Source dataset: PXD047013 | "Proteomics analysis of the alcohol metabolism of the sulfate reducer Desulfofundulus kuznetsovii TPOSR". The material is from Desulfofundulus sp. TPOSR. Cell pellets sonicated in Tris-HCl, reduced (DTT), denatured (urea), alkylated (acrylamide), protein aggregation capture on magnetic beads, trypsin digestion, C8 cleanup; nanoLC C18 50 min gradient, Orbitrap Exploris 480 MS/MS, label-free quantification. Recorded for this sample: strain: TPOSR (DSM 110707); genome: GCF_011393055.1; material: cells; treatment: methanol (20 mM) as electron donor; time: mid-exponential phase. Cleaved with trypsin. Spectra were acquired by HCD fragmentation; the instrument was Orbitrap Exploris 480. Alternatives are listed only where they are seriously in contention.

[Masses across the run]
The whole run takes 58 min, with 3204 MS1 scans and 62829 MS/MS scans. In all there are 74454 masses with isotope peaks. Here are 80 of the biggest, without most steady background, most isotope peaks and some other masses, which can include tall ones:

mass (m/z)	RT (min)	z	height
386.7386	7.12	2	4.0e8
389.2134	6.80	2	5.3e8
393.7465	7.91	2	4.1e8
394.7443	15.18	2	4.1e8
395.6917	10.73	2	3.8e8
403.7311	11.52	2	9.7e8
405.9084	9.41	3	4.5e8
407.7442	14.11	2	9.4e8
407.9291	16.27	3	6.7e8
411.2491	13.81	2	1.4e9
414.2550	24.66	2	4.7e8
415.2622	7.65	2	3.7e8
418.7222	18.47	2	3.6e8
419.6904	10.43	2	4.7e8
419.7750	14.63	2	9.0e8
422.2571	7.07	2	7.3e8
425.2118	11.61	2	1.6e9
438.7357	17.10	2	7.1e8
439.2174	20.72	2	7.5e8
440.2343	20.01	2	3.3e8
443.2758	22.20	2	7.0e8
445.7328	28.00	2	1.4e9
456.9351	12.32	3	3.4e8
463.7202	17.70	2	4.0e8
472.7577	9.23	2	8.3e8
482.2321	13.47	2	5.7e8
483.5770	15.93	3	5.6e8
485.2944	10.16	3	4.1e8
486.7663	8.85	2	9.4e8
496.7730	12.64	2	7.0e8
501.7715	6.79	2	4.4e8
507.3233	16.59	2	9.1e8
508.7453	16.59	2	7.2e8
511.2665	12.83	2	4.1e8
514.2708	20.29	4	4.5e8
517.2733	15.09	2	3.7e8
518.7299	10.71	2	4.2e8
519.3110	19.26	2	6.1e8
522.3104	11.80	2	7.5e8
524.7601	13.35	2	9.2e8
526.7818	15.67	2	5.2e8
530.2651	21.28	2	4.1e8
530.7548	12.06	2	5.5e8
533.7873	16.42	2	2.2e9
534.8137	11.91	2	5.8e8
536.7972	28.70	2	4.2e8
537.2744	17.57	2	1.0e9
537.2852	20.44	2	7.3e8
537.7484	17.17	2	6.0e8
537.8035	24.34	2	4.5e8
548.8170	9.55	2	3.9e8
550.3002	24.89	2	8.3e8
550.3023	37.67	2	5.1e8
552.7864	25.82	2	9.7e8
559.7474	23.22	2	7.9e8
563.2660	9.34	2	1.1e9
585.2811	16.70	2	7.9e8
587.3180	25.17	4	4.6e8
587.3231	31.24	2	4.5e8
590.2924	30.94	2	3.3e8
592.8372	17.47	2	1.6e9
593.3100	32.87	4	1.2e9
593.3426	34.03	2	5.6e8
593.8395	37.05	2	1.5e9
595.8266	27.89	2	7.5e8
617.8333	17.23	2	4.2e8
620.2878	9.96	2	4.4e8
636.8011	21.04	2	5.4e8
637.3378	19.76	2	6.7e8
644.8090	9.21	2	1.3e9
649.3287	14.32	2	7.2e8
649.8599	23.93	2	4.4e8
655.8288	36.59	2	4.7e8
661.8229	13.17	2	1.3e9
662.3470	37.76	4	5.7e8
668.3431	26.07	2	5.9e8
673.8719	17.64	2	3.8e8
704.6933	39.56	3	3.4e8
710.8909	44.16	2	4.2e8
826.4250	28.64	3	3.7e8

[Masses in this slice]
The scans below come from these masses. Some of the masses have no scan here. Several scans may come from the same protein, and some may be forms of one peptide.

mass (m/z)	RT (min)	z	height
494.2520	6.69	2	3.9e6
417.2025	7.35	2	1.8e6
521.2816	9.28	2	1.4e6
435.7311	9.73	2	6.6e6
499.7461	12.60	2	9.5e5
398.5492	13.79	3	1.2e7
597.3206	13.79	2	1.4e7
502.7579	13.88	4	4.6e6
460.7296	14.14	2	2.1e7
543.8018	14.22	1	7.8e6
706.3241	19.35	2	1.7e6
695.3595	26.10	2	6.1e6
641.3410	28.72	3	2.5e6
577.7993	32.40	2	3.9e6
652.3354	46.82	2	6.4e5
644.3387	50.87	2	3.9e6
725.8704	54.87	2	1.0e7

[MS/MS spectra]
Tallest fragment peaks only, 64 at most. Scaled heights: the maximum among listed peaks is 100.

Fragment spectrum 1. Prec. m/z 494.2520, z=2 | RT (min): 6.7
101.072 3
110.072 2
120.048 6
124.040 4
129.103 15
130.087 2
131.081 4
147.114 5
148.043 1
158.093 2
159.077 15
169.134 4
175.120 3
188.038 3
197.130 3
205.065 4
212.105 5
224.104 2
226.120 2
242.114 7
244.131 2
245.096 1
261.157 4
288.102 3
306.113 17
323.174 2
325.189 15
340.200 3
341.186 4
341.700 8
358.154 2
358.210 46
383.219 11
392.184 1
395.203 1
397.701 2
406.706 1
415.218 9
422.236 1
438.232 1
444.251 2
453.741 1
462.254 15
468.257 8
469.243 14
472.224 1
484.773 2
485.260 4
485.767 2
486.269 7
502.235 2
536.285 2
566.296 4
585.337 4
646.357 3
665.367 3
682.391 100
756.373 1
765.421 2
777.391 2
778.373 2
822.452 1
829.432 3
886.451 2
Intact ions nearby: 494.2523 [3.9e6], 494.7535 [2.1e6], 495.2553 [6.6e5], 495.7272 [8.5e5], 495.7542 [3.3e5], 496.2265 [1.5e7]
Explained peaks: 147.114 = y1 +K, 261.157 = y2 +N, 358.210 = y3 +P, 486.269 = y4 +Q, 585.337 = y5 +V, 682.391 = y6 +P, 341.700 = y6^2+, 829.432 = y7 +M(ox), 415.218 = y7^2+, 886.451 = y8 +G, 159.077 = b2 +TG, 306.113 = b3 +M(ox), 502.235 = b5 +PV, 129.103 = y1-18, 130.087 = y1-17, 244.131 = y2-17, 340.200 = y3-18, 341.186 = y3-17, 468.257 = y4-18, 469.243 = y4-17, 665.367 = y6-17, 383.219 = y7-64^2+, 406.706 = y7-17^2+, 822.452 = y8-64, 242.114 = b3-64, 288.102 = b3-18, 566.296 = b6-64, 777.391 = b8-64, 131.081 = a2, 462.254 = precursor-64^2+, 169.134 = int PV-28, 197.130 = int PV, 205.065 = int GM(ox), 212.105 = int PN, 226.120 = int QP, 245.096 = int M(ox)P, 325.189 = int PVQ, 472.224 = int M(ox)PVQ, 536.285 = int PVQPN, 101.072 = immonium Q
Suggested sequence: TGM(ox)PVQPNK - 0.99
Protein: 2-isopropylmalate synthase (leuA, A0A1M6E579, Desulfofundulus thermosubterraneus)

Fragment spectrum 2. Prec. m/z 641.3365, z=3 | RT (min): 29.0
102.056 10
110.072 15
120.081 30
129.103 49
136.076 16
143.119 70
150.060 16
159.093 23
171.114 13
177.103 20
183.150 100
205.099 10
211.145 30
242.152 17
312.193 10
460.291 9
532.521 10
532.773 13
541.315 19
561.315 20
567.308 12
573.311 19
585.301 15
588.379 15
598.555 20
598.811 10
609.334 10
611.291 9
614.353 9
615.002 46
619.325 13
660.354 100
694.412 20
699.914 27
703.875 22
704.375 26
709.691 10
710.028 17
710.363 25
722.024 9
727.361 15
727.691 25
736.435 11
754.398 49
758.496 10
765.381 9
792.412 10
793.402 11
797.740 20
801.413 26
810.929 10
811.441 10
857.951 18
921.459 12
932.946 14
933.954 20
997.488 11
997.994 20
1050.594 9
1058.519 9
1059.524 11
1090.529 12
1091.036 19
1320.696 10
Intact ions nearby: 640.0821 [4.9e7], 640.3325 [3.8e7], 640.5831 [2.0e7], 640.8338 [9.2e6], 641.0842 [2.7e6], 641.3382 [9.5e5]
Explained peaks: 460.291 = y4, 588.379 = y5 +K, 758.496 = y7 +AV, 1050.594 = y9 +YE, 660.354 = y12^2+ +PGD, 703.875 = y13^2+ +S, 754.398 = y14^2+ +T, 810.929 = y15^2+ +I, 573.311 = y16^3+ +P, 205.099 = b2 +GF, 585.301 = b6-18, 177.103 = a2, 312.193 = int PIT, 102.056 = immonium E, 120.081 = immonium F, 136.076 = immonium Y, 704.375 = y13^2+ isotope
Suggested sequence: GFPITSPGDYEAVKTIAR - 0.90
Protein: 2-isopropylmalate synthase (leuA, A0A1M6E579, Desulfofundulus thermosubterraneus)

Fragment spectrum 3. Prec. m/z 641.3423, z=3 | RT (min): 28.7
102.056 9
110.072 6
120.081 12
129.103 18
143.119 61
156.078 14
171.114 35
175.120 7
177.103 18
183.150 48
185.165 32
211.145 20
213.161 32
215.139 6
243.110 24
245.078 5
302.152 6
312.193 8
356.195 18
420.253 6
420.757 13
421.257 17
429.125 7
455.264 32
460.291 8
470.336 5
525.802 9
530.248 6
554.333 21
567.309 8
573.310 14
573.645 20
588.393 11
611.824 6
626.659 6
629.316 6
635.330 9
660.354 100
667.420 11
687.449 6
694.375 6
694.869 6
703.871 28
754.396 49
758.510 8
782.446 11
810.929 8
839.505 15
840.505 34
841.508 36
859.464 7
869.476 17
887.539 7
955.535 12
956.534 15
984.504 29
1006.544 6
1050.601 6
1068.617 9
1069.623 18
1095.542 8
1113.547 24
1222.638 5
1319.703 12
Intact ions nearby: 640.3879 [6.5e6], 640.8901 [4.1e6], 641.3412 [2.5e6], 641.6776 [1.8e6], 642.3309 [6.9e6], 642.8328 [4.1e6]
Same precursor as scan 2 and at about the same time. The peaks in common include scan 2's y4, y5, y9, y12^2+, y13^2+, y14^2+, y15^2+ and y16^3+.
Explained peaks: 175.120 = y1 +R, 460.291 = y4 +TIA, 588.393 = y5 +K, 687.449 = y6 +V, 887.539 = y8 +EA, 1050.601 = y9 +Y, 525.802 = y9^2+, 1222.638 = y11 +GD, 611.824 = y11^2+, 1319.703 = y12 +P, 660.354 = y12^2+, 703.871 = y13^2+ +S, 754.396 = y14^2+ +T, 810.929 = y15^2+ +I, 859.464 = y16^2+ +P, 573.310 = y16^3+, 302.152 = b3 +GFP, 694.869 = y13-18^2+, 177.103 = a2, 312.193 = int PIT, 102.056 = immonium E, 120.081 = immonium F, 573.645 = y16^3+ isotope
Suggested sequence: GFPITSPGDYEAVKTIAR - 0.99
Protein: 2-isopropylmalate synthase (leuA, A0A1M6E579, Desulfofundulus thermosubterraneus)

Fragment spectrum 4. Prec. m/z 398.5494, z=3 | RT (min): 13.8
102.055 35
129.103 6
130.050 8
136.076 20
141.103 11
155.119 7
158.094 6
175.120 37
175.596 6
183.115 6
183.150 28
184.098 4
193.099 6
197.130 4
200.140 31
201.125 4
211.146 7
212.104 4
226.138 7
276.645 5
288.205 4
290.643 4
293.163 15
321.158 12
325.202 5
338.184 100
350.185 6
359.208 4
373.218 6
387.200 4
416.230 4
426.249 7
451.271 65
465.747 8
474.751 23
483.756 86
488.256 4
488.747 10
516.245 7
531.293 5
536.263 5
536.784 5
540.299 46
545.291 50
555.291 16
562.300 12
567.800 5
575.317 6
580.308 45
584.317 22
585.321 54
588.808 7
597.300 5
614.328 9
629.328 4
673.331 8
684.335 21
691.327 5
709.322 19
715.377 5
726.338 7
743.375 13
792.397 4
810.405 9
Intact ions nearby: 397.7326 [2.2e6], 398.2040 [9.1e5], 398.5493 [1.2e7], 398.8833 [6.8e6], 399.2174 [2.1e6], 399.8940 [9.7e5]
Explained peaks: 175.120 = y1 +R, 338.184 = y2 +Y, 451.271 = y3 +I, 226.138 = y3^2+, 580.308 = y4 +E, 810.405 = y6 +TE, 483.756 = y7^2+ +R, 540.299 = y8^2+ +I, 614.328 = b5, 743.375 = b6 +E, 158.094 = y1-17, 321.158 = y2-17, 562.300 = y4-18, 792.397 = y6-18, 474.751 = y7-18^2+, 531.293 = y8-18^2+, 597.300 = b5-17, 726.338 = b6-17, 200.140 = a2, 715.377 = a6, 387.200 = int RTE, 516.245 = int RTEE, 102.055 = immonium E, 136.076 = immonium Y
Suggested sequence: NIRTEEIYR - 0.99
Protein: 2-isopropylmalate synthase (leuA, A0A1M6E579, Desulfofundulus thermosubterraneus)

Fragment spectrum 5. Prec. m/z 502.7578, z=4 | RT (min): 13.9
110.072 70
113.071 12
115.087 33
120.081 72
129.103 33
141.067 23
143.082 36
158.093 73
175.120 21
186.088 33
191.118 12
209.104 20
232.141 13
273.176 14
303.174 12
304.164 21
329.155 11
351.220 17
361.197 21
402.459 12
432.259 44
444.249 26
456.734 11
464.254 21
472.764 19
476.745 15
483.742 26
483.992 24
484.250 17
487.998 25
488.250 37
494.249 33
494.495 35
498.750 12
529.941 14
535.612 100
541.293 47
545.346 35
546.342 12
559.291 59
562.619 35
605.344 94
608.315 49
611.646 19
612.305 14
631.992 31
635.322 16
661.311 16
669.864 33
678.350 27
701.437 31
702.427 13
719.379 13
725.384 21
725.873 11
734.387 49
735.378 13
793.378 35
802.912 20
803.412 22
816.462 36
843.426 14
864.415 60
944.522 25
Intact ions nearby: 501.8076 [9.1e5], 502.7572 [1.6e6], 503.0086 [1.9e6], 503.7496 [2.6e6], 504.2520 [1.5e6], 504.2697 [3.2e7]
Explained peaks: 175.120 = y1 +R, 304.164 = y2 +E, 432.259 = y3 +K, 545.346 = y4 +L, 273.176 = y4^2+, 701.437 = y6 +GV, 351.220 = y6^2+, 816.462 = y7 +D, 944.522 = y8 +Q, 472.764 = y8^2+, 541.293 = y9^2+ +H, 361.197 = y9^3+, 669.864 = y12^2+ +SGI, 734.387 = y13^2+ +E, 802.912 = y14^2+ +H, 535.612 = y14^3+, 559.291 = y15^3+ +A, 608.315 = y16^3+ +F, 631.992 = y17^3+ +A, 186.088 = b2 +NA, 464.254 = y8-17^2+, 725.384 = y13-18^2+, 725.873 = y13-17^2+, 158.093 = a2, 209.104 = int AH, 110.072 = immonium H, 120.081 = immonium F, 803.412 = y14^2+ isotope
Suggested sequence: NAFAHESGIHQDGVLKER - 0.99
Protein: 2-isopropylmalate synthase (leuA, A0A1M6E579, Desulfofundulus thermosubterraneus)

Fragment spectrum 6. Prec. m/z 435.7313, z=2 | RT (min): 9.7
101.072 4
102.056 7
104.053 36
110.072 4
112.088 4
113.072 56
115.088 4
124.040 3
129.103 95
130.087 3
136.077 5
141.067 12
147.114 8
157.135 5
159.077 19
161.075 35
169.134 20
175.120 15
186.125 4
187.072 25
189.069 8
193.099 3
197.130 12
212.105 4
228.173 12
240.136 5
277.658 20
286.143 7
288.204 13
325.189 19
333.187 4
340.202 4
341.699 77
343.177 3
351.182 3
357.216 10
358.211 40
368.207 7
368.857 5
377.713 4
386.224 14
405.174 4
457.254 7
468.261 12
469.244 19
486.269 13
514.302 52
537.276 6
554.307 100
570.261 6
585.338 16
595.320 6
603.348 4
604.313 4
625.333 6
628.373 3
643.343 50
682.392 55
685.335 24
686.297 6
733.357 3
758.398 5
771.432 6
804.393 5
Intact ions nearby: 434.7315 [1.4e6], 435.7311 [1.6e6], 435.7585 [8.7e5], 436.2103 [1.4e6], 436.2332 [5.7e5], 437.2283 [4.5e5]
Compared with scan 1, this peptide measures about 117.04 Da lighter. The peaks in common include that scan's y1, y3, y4, y5, y6 and y6^2+. Moved by the same mass: scan 1's b3 to 189.069 (b2 here).
Explained peaks: 147.114 = y1 +K, 358.211 = y3 +PN, 486.269 = y4 +Q, 585.338 = y5 +V, 682.392 = y6 +P, 341.699 = y6^2+, 189.069 = b2 +GM, 129.103 = y1-18, 130.087 = y1-17, 340.202 = y3-18, 468.261 = y4-18, 469.244 = y4-17, 333.187 = y6-17^2+, 161.075 = a2, 325.189 = int PVQ, 101.072 = immonium Q, 104.053 = immonium M
Suggested sequence: GMPVQPNK - 0.99
Protein: 2-isopropylmalate synthase (leuA, A0A1M6E579, Desulfofundulus thermosubterraneus)

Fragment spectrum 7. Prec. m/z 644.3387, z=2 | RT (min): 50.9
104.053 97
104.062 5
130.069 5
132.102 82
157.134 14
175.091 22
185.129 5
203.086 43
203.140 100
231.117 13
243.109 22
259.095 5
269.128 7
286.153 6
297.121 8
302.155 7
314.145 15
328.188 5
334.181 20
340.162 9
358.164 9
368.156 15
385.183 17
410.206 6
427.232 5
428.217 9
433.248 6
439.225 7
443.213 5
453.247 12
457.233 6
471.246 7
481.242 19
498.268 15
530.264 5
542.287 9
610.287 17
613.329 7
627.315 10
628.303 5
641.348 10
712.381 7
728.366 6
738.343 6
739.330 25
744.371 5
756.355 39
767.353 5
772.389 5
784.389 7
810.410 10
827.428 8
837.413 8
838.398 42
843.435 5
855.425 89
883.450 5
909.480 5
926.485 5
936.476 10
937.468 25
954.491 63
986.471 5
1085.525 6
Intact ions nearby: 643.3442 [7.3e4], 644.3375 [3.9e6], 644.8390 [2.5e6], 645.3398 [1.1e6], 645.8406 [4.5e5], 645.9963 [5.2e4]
Explained peaks: 132.102 = y1 +L, 203.140 = y2 +A, 334.181 = y3 +M, 433.248 = y4 +V, 243.109 = b3 +AGN, 314.145 = b4 +A, 385.183 = b5 +A, 498.268 = b6 +L, 627.315 = b7 +E, 756.355 = b8 +E, 855.425 = b9 +V, 954.491 = b10 +V, 1085.525 = b11 +M, 185.129 = y2-18, 772.389 = y7-18, 297.121 = b4-17, 368.156 = b5-17, 481.242 = b6-17, 610.287 = b7-17, 738.343 = b8-18, 739.330 = b8-17, 837.413 = b9-18, 838.398 = b9-17, 936.476 = b10-18, 937.468 = b10-17, 286.153 = a4, 827.428 = a9, 175.091 = int MA-28, 203.086 = int MA, 231.117 = int VM, 259.095 = int EE, 302.155 = int VMA, 328.188 = int EVV, 358.164 = int EEV, 443.213 = int ALEE, 457.233 = int EEVV, 471.246 = int LEEV, 104.053 = immonium M
Suggested sequence: AGNAALEEVVMAL - 0.50 or AGNAAIEEVVMAL - 0.50
The sequence fits with Ile and with Leu.
Protein: 2-isopropylmalate synthase (leuA, A0A1M6E579, Desulfofundulus thermosubterraneus)

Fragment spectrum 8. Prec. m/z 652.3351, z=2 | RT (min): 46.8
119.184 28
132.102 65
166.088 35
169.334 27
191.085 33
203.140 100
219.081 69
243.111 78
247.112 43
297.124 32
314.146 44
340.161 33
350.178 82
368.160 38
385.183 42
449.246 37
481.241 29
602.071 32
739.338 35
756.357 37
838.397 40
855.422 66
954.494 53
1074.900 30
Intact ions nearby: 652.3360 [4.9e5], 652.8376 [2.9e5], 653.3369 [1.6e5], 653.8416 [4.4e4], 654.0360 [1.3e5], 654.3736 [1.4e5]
Explained peaks: 132.102 = y1 +L, 203.140 = y2 +A, 350.178 = y3 +M(ox), 449.246 = y4 +V, 243.111 = b3 +AGN, 314.146 = b4 +A, 385.183 = b5 +A, 756.357 = b8 +LEE, 855.422 = b9 +V, 954.494 = b10 +V, 297.124 = b4-17, 368.160 = b5-17, 481.241 = b6-17, 739.338 = b8-17, 838.397 = b9-17, 191.085 = int M(ox)A-28, 219.081 = int M(ox)A, 247.112 = int VM(ox)
Suggested sequence: AGNAALEEVVM(ox)AL - 0.50 or AGNAAIEEVVM(ox)AL - 0.50
The sequence fits with Ile and with Leu.
Protein: 2-isopropylmalate synthase (leuA, A0A1M6E579, Desulfofundulus thermosubterraneus)

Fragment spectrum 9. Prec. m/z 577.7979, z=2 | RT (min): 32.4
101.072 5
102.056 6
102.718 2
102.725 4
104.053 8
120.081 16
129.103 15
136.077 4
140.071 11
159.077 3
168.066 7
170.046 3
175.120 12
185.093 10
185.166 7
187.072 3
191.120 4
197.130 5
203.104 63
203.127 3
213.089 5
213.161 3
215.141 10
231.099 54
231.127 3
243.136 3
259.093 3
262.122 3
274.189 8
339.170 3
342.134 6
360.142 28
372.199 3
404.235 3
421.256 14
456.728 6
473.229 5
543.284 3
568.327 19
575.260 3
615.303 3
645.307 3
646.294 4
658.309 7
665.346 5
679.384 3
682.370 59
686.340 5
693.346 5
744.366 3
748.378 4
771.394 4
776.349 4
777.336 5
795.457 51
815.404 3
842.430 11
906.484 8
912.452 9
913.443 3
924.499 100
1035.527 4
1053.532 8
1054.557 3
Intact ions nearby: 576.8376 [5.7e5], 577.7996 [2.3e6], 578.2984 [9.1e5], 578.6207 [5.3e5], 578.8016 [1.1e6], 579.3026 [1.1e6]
Explained peaks: 175.120 = y1 +R, 682.370 = y5, 795.457 = y6 +I, 924.499 = y7 +E, 1053.532 = y8 +E, 231.099 = b2 +TE, 360.142 = b3 +E, 473.229 = b4 +I, 665.346 = y5-17, 906.484 = y7-18, 1035.527 = y8-18, 213.089 = b2-18, 342.134 = b3-18, 203.104 = a2, 215.141 = int EI-28, 243.136 = int EI, 259.093 = int EE, 102.056 = immonium E, 136.077 = immonium Y
Suggested sequence: TEEIYRTSR - 0.99
Protein: 2-isopropylmalate synthase (leuA, A0A1M6E579, Desulfofundulus thermosubterraneus)

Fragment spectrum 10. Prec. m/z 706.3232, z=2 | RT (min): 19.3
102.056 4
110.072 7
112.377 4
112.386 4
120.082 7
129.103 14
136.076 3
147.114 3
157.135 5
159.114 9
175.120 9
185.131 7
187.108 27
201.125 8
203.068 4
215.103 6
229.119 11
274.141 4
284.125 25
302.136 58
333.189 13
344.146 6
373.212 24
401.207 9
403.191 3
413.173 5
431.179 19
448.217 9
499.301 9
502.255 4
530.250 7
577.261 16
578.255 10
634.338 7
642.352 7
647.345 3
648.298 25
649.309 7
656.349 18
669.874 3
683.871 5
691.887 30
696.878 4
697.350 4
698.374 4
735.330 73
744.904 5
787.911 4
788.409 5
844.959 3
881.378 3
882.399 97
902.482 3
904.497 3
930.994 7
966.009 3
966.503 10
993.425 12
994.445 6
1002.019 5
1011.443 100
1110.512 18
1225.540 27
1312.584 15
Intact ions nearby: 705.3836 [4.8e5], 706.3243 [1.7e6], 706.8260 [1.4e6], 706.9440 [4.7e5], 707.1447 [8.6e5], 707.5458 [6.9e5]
Explained peaks: 175.120 = y1 +R, 333.189 = y3 +AS, 448.217 = y4 +D, 577.261 = y5 +E, 648.298 = y6 +A, 735.330 = y7 +S, 882.399 = y8 +F, 1011.443 = y9 +E, 1110.512 = y10 +V, 1225.540 = y11 +D, 187.108 = b2 +VS, 302.136 = b3 +D, 401.207 = b4 +V, 530.250 = b5 +E, 993.425 = y9-18, 284.125 = b3-18, 159.114 = a2, 274.141 = a3, 373.212 = a4, 502.255 = a5, 201.125 = int VE-28, 203.068 = int SD, 215.103 = int DV, 229.119 = int VE, 344.146 = int DVE, 431.179 = int SDVE, 102.056 = immonium E, 120.082 = immonium F
Suggested sequence: VSDVEFSAEDASR - 0.99
Protein: 2-isopropylmalate synthase (leuA, A0A1M6E579, Desulfofundulus thermosubterraneus)

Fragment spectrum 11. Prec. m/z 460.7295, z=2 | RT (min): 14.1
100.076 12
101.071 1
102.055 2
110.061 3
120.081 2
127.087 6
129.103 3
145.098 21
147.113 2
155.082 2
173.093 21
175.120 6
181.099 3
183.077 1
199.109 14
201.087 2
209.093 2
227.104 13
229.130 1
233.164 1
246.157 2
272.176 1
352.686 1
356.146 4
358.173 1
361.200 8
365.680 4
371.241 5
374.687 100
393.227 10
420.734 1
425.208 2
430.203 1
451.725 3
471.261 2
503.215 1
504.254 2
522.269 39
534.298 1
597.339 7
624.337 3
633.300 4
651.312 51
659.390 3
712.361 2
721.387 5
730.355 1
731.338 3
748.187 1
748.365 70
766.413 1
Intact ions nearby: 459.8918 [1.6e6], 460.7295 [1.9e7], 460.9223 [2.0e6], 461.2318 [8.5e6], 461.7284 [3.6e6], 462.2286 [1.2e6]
Explained peaks: 175.120 = y1 +R, 246.157 = y2 +A, 393.227 = y3 +F, 522.269 = y4 +E, 651.312 = y5 +E, 748.365 = y6 +P, 374.687 = y6^2+, 425.208 = y7^2+ +T, 173.093 = b2 +AT, 229.130 = y2-17, 504.254 = y4-18, 633.300 = y5-18, 730.355 = y6-18, 731.338 = y6-17, 365.680 = y6-18^2+, 155.082 = b2-18, 145.098 = a2, 451.725 = precursor-18^2+, 181.099 = int TP-18, 199.109 = int TP, 209.093 = int PE-18, 227.104 = int PE, 356.146 = int PEE, 503.215 = int PEEF, 102.055 = immonium E, 120.081 = immonium F
Suggested sequence: ATPEEFAR - 0.99
Protein: 2-isopropylmalate synthase (leuA, A0A1M6E579, Desulfofundulus thermosubterraneus)

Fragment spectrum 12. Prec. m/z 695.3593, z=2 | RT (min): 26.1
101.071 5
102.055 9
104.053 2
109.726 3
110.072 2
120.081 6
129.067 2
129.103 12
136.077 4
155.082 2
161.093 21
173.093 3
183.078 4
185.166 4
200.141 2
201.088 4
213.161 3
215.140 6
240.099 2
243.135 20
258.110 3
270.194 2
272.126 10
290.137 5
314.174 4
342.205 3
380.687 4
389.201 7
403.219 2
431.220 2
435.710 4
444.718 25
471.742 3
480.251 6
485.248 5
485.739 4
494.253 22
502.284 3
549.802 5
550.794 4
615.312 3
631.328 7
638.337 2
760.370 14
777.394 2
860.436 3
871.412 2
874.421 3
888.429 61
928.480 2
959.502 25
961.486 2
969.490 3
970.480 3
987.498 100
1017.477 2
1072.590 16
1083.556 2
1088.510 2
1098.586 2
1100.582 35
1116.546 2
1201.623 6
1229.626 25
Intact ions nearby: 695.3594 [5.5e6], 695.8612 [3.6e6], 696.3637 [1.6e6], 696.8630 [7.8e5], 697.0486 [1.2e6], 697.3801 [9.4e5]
Explained peaks: 161.093 = y2 +AA, 290.137 = y3 +E, 403.219 = y4 +I, 270.194 = b2 +LR, 502.284 = b4 +MT, 631.328 = b5 +E, 760.370 = b6 +E, 380.687 = b6^2+, 888.429 = b7 +Q, 444.718 = b7^2+, 987.498 = b8 +V, 494.253 = b8^2+, 1100.582 = b9 +I, 550.794 = b9^2+, 1229.626 = b10 +E, 615.312 = b10^2+, 272.126 = y3-18, 435.710 = b7-18^2+, 969.490 = b8-18, 970.480 = b8-17, 485.739 = b8-17^2+, 1083.556 = b9-17, 860.436 = a7, 959.502 = a8, 1072.590 = a9, 1201.623 = a10, 173.093 = int EA-28, 183.078 = int EA-18, 185.166 = int VI-28, 201.088 = int EA, 213.161 = int VI, 215.140 = int IE-28, 240.099 = int EQ-18, 243.135 = int IE, 258.110 = int EQ, 314.174 = int IEA, 342.205 = int VIE, 389.201 = int RMT, 101.071 = immonium Q, 102.055 = immonium E, 104.053 = immonium M
Suggested sequence: LRMTEEQVIEAA - 0.99
Protein: 2-isopropylmalate synthase (leuA, A0A1M6E579, Desulfofundulus thermosubterraneus)

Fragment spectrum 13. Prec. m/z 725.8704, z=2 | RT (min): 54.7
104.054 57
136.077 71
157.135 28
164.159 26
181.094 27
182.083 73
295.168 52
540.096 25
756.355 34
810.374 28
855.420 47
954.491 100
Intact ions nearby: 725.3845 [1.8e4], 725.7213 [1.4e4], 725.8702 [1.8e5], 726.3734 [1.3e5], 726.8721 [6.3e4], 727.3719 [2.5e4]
Explained peaks: 182.083 = y1 +Y, 295.168 = y2 +L, 756.355 = b8, 855.420 = b9 +V, 954.491 = b10 +V, 104.054 = immonium M, 136.077 = immonium Y
Suggested sequence: AGNAALEEVVMALY - 0.90
Protein: 2-isopropylmalate synthase (leuA, A0A1M6E579, Desulfofundulus thermosubterraneus)

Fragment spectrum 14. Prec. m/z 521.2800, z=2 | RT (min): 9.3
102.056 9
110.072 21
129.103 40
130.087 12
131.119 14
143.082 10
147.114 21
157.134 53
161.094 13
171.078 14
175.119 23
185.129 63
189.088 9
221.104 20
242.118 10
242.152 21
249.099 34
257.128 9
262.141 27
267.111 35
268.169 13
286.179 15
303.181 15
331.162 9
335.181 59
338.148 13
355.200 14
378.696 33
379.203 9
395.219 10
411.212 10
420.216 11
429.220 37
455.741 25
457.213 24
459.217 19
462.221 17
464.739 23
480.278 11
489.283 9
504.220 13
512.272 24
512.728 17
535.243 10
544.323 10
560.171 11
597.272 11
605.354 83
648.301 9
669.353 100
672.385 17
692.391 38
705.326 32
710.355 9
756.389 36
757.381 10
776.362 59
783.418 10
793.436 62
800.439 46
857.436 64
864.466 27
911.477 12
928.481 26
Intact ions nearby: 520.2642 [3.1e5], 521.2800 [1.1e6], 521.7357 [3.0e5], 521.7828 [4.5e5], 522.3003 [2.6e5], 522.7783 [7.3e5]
Explained peaks: 175.119 = y1 +R, 459.217 = y3 +HM(ox), 669.353 = y5 +PI, 335.181 = y5^2+, 756.389 = y6 +S, 378.696 = y6^2+, 857.436 = y7 +T, 429.220 = y7^2+, 928.481 = y8 +A, 464.739 = y8^2+, 185.129 = b2 +IA, 286.179 = b3 +T, 395.219 = y3-64, 605.354 = y5-64, 303.181 = y5-64^2+, 692.391 = y6-64, 793.436 = y7-64, 420.216 = y7-18^2+, 455.741 = y8-18^2+, 268.169 = b3-18, 355.200 = b4-18, 157.134 = a2, 489.283 = precursor-64^2+, 512.272 = precursor-18^2+, 161.094 = int TS-28, 171.078 = int TS-18, 189.088 = int TS, 110.072 = immonium H
Suggested sequence: IATSPIHM(ox)R - 0.99
Protein: 2-isopropylmalate synthase (leuA, A0A1M6E579, Desulfofundulus thermosubterraneus)

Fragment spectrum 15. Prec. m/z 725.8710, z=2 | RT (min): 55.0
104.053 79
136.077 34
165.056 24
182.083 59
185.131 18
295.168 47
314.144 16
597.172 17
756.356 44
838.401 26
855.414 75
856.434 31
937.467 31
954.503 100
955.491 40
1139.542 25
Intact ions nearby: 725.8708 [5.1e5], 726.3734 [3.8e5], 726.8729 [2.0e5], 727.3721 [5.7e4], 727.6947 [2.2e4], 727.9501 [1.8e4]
The same precursor as scan 13 and at about the same time. The peaks in common include that scan's b8, b9, b10, y1 and y2.
Explained peaks: 182.083 = y1 +Y, 295.168 = y2 +L, 314.144 = b4, 756.356 = b8, 855.414 = b9 +V, 954.503 = b10 +V, 838.401 = b9-17, 937.467 = b10-17, 1139.542 = b12-17, 185.131 = int AL, 104.053 = immonium M, 136.077 = immonium Y
Suggested sequence: AGNAALEEVVMALY - 0.90
Protein: 2-isopropylmalate synthase (leuA, A0A1M6E579, Desulfofundulus thermosubterraneus)

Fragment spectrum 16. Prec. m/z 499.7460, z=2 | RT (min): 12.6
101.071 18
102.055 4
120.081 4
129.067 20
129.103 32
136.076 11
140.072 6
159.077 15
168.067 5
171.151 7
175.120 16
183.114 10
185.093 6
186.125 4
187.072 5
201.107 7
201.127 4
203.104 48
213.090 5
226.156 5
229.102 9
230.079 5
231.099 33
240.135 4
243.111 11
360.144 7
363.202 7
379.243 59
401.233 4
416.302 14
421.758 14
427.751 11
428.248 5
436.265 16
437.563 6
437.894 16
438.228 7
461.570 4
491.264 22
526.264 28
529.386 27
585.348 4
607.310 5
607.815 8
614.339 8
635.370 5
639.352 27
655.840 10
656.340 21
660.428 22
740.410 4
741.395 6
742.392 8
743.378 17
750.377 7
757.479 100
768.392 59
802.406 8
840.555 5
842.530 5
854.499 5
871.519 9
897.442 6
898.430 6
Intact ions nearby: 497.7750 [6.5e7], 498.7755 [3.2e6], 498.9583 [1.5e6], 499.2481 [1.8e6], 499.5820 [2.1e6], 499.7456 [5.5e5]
Relative to scan 9, the neutral mass is about 156.10 Da lighter. Shared peaks include that scan's b2 and b3. Shifted by that mass: scan 9's y5 to 526.264 (y4 here), y6 to 639.352 (y5 here), y7 to 768.392 (y6 here), y8 to 897.442 (y7 here).
Explained peaks: 363.202 = y3 +RTS, 526.264 = y4 +Y, 639.352 = y5 +I, 768.392 = y6 +E, 897.442 = y7 +E, 231.099 = b2 +TE, 360.144 = b3 +E, 750.377 = y6-18, 213.090 = b2-18, 438.228 = b7-18^2+, 203.104 = a2, 102.055 = immonium E, 136.076 = immonium Y
Suggested sequence: TEEIYRTS - 0.99
Protein: 2-isopropylmalate synthase (leuA, A0A1M6E579, Desulfofundulus thermosubterraneus)

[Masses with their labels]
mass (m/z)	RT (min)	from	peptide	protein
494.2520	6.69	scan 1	TGM(ox)PVQPNK	leuA
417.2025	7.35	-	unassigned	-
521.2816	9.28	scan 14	IATSPIHM(ox)R	leuA
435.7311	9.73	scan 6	GMPVQPNK	leuA
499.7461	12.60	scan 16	TEEIYRTS	leuA
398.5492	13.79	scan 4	NIRTEEIYR	leuA
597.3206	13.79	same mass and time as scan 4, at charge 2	NIRTEEIYR	leuA
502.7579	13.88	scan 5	NAFAHESGIHQDGVLKER	leuA
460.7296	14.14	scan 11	ATPEEFAR	leuA
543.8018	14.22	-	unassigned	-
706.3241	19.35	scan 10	VSDVEFSAEDASR	leuA
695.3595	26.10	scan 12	LRMTEEQVIEAA	leuA
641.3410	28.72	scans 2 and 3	GFPITSPGDYEAVKTIAR	leuA
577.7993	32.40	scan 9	TEEIYRTSR	leuA
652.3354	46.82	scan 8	AGNAALEEVVM(ox)AL (I or L uncertain)	leuA
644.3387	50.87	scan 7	AGNAALEEVVMAL (I or L uncertain)	leuA
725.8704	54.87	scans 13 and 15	AGNAALEEVVMALY	leuA

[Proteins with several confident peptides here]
- Scans 1, 2, 3, 4, 5, 6, 7, 8, 9, 10, 11, 12, 13, 14, 15 and 16: 13 peptides of 2-isopropylmalate synthase (leuA, A0A1M6E579, Desulfofundulus thermosubterraneus). These scans cover residues 46-63, 100-108, 111-122, 133-145, 175-182, 236-249, 260-271, 277-285 and 291-308 of its 514 residues.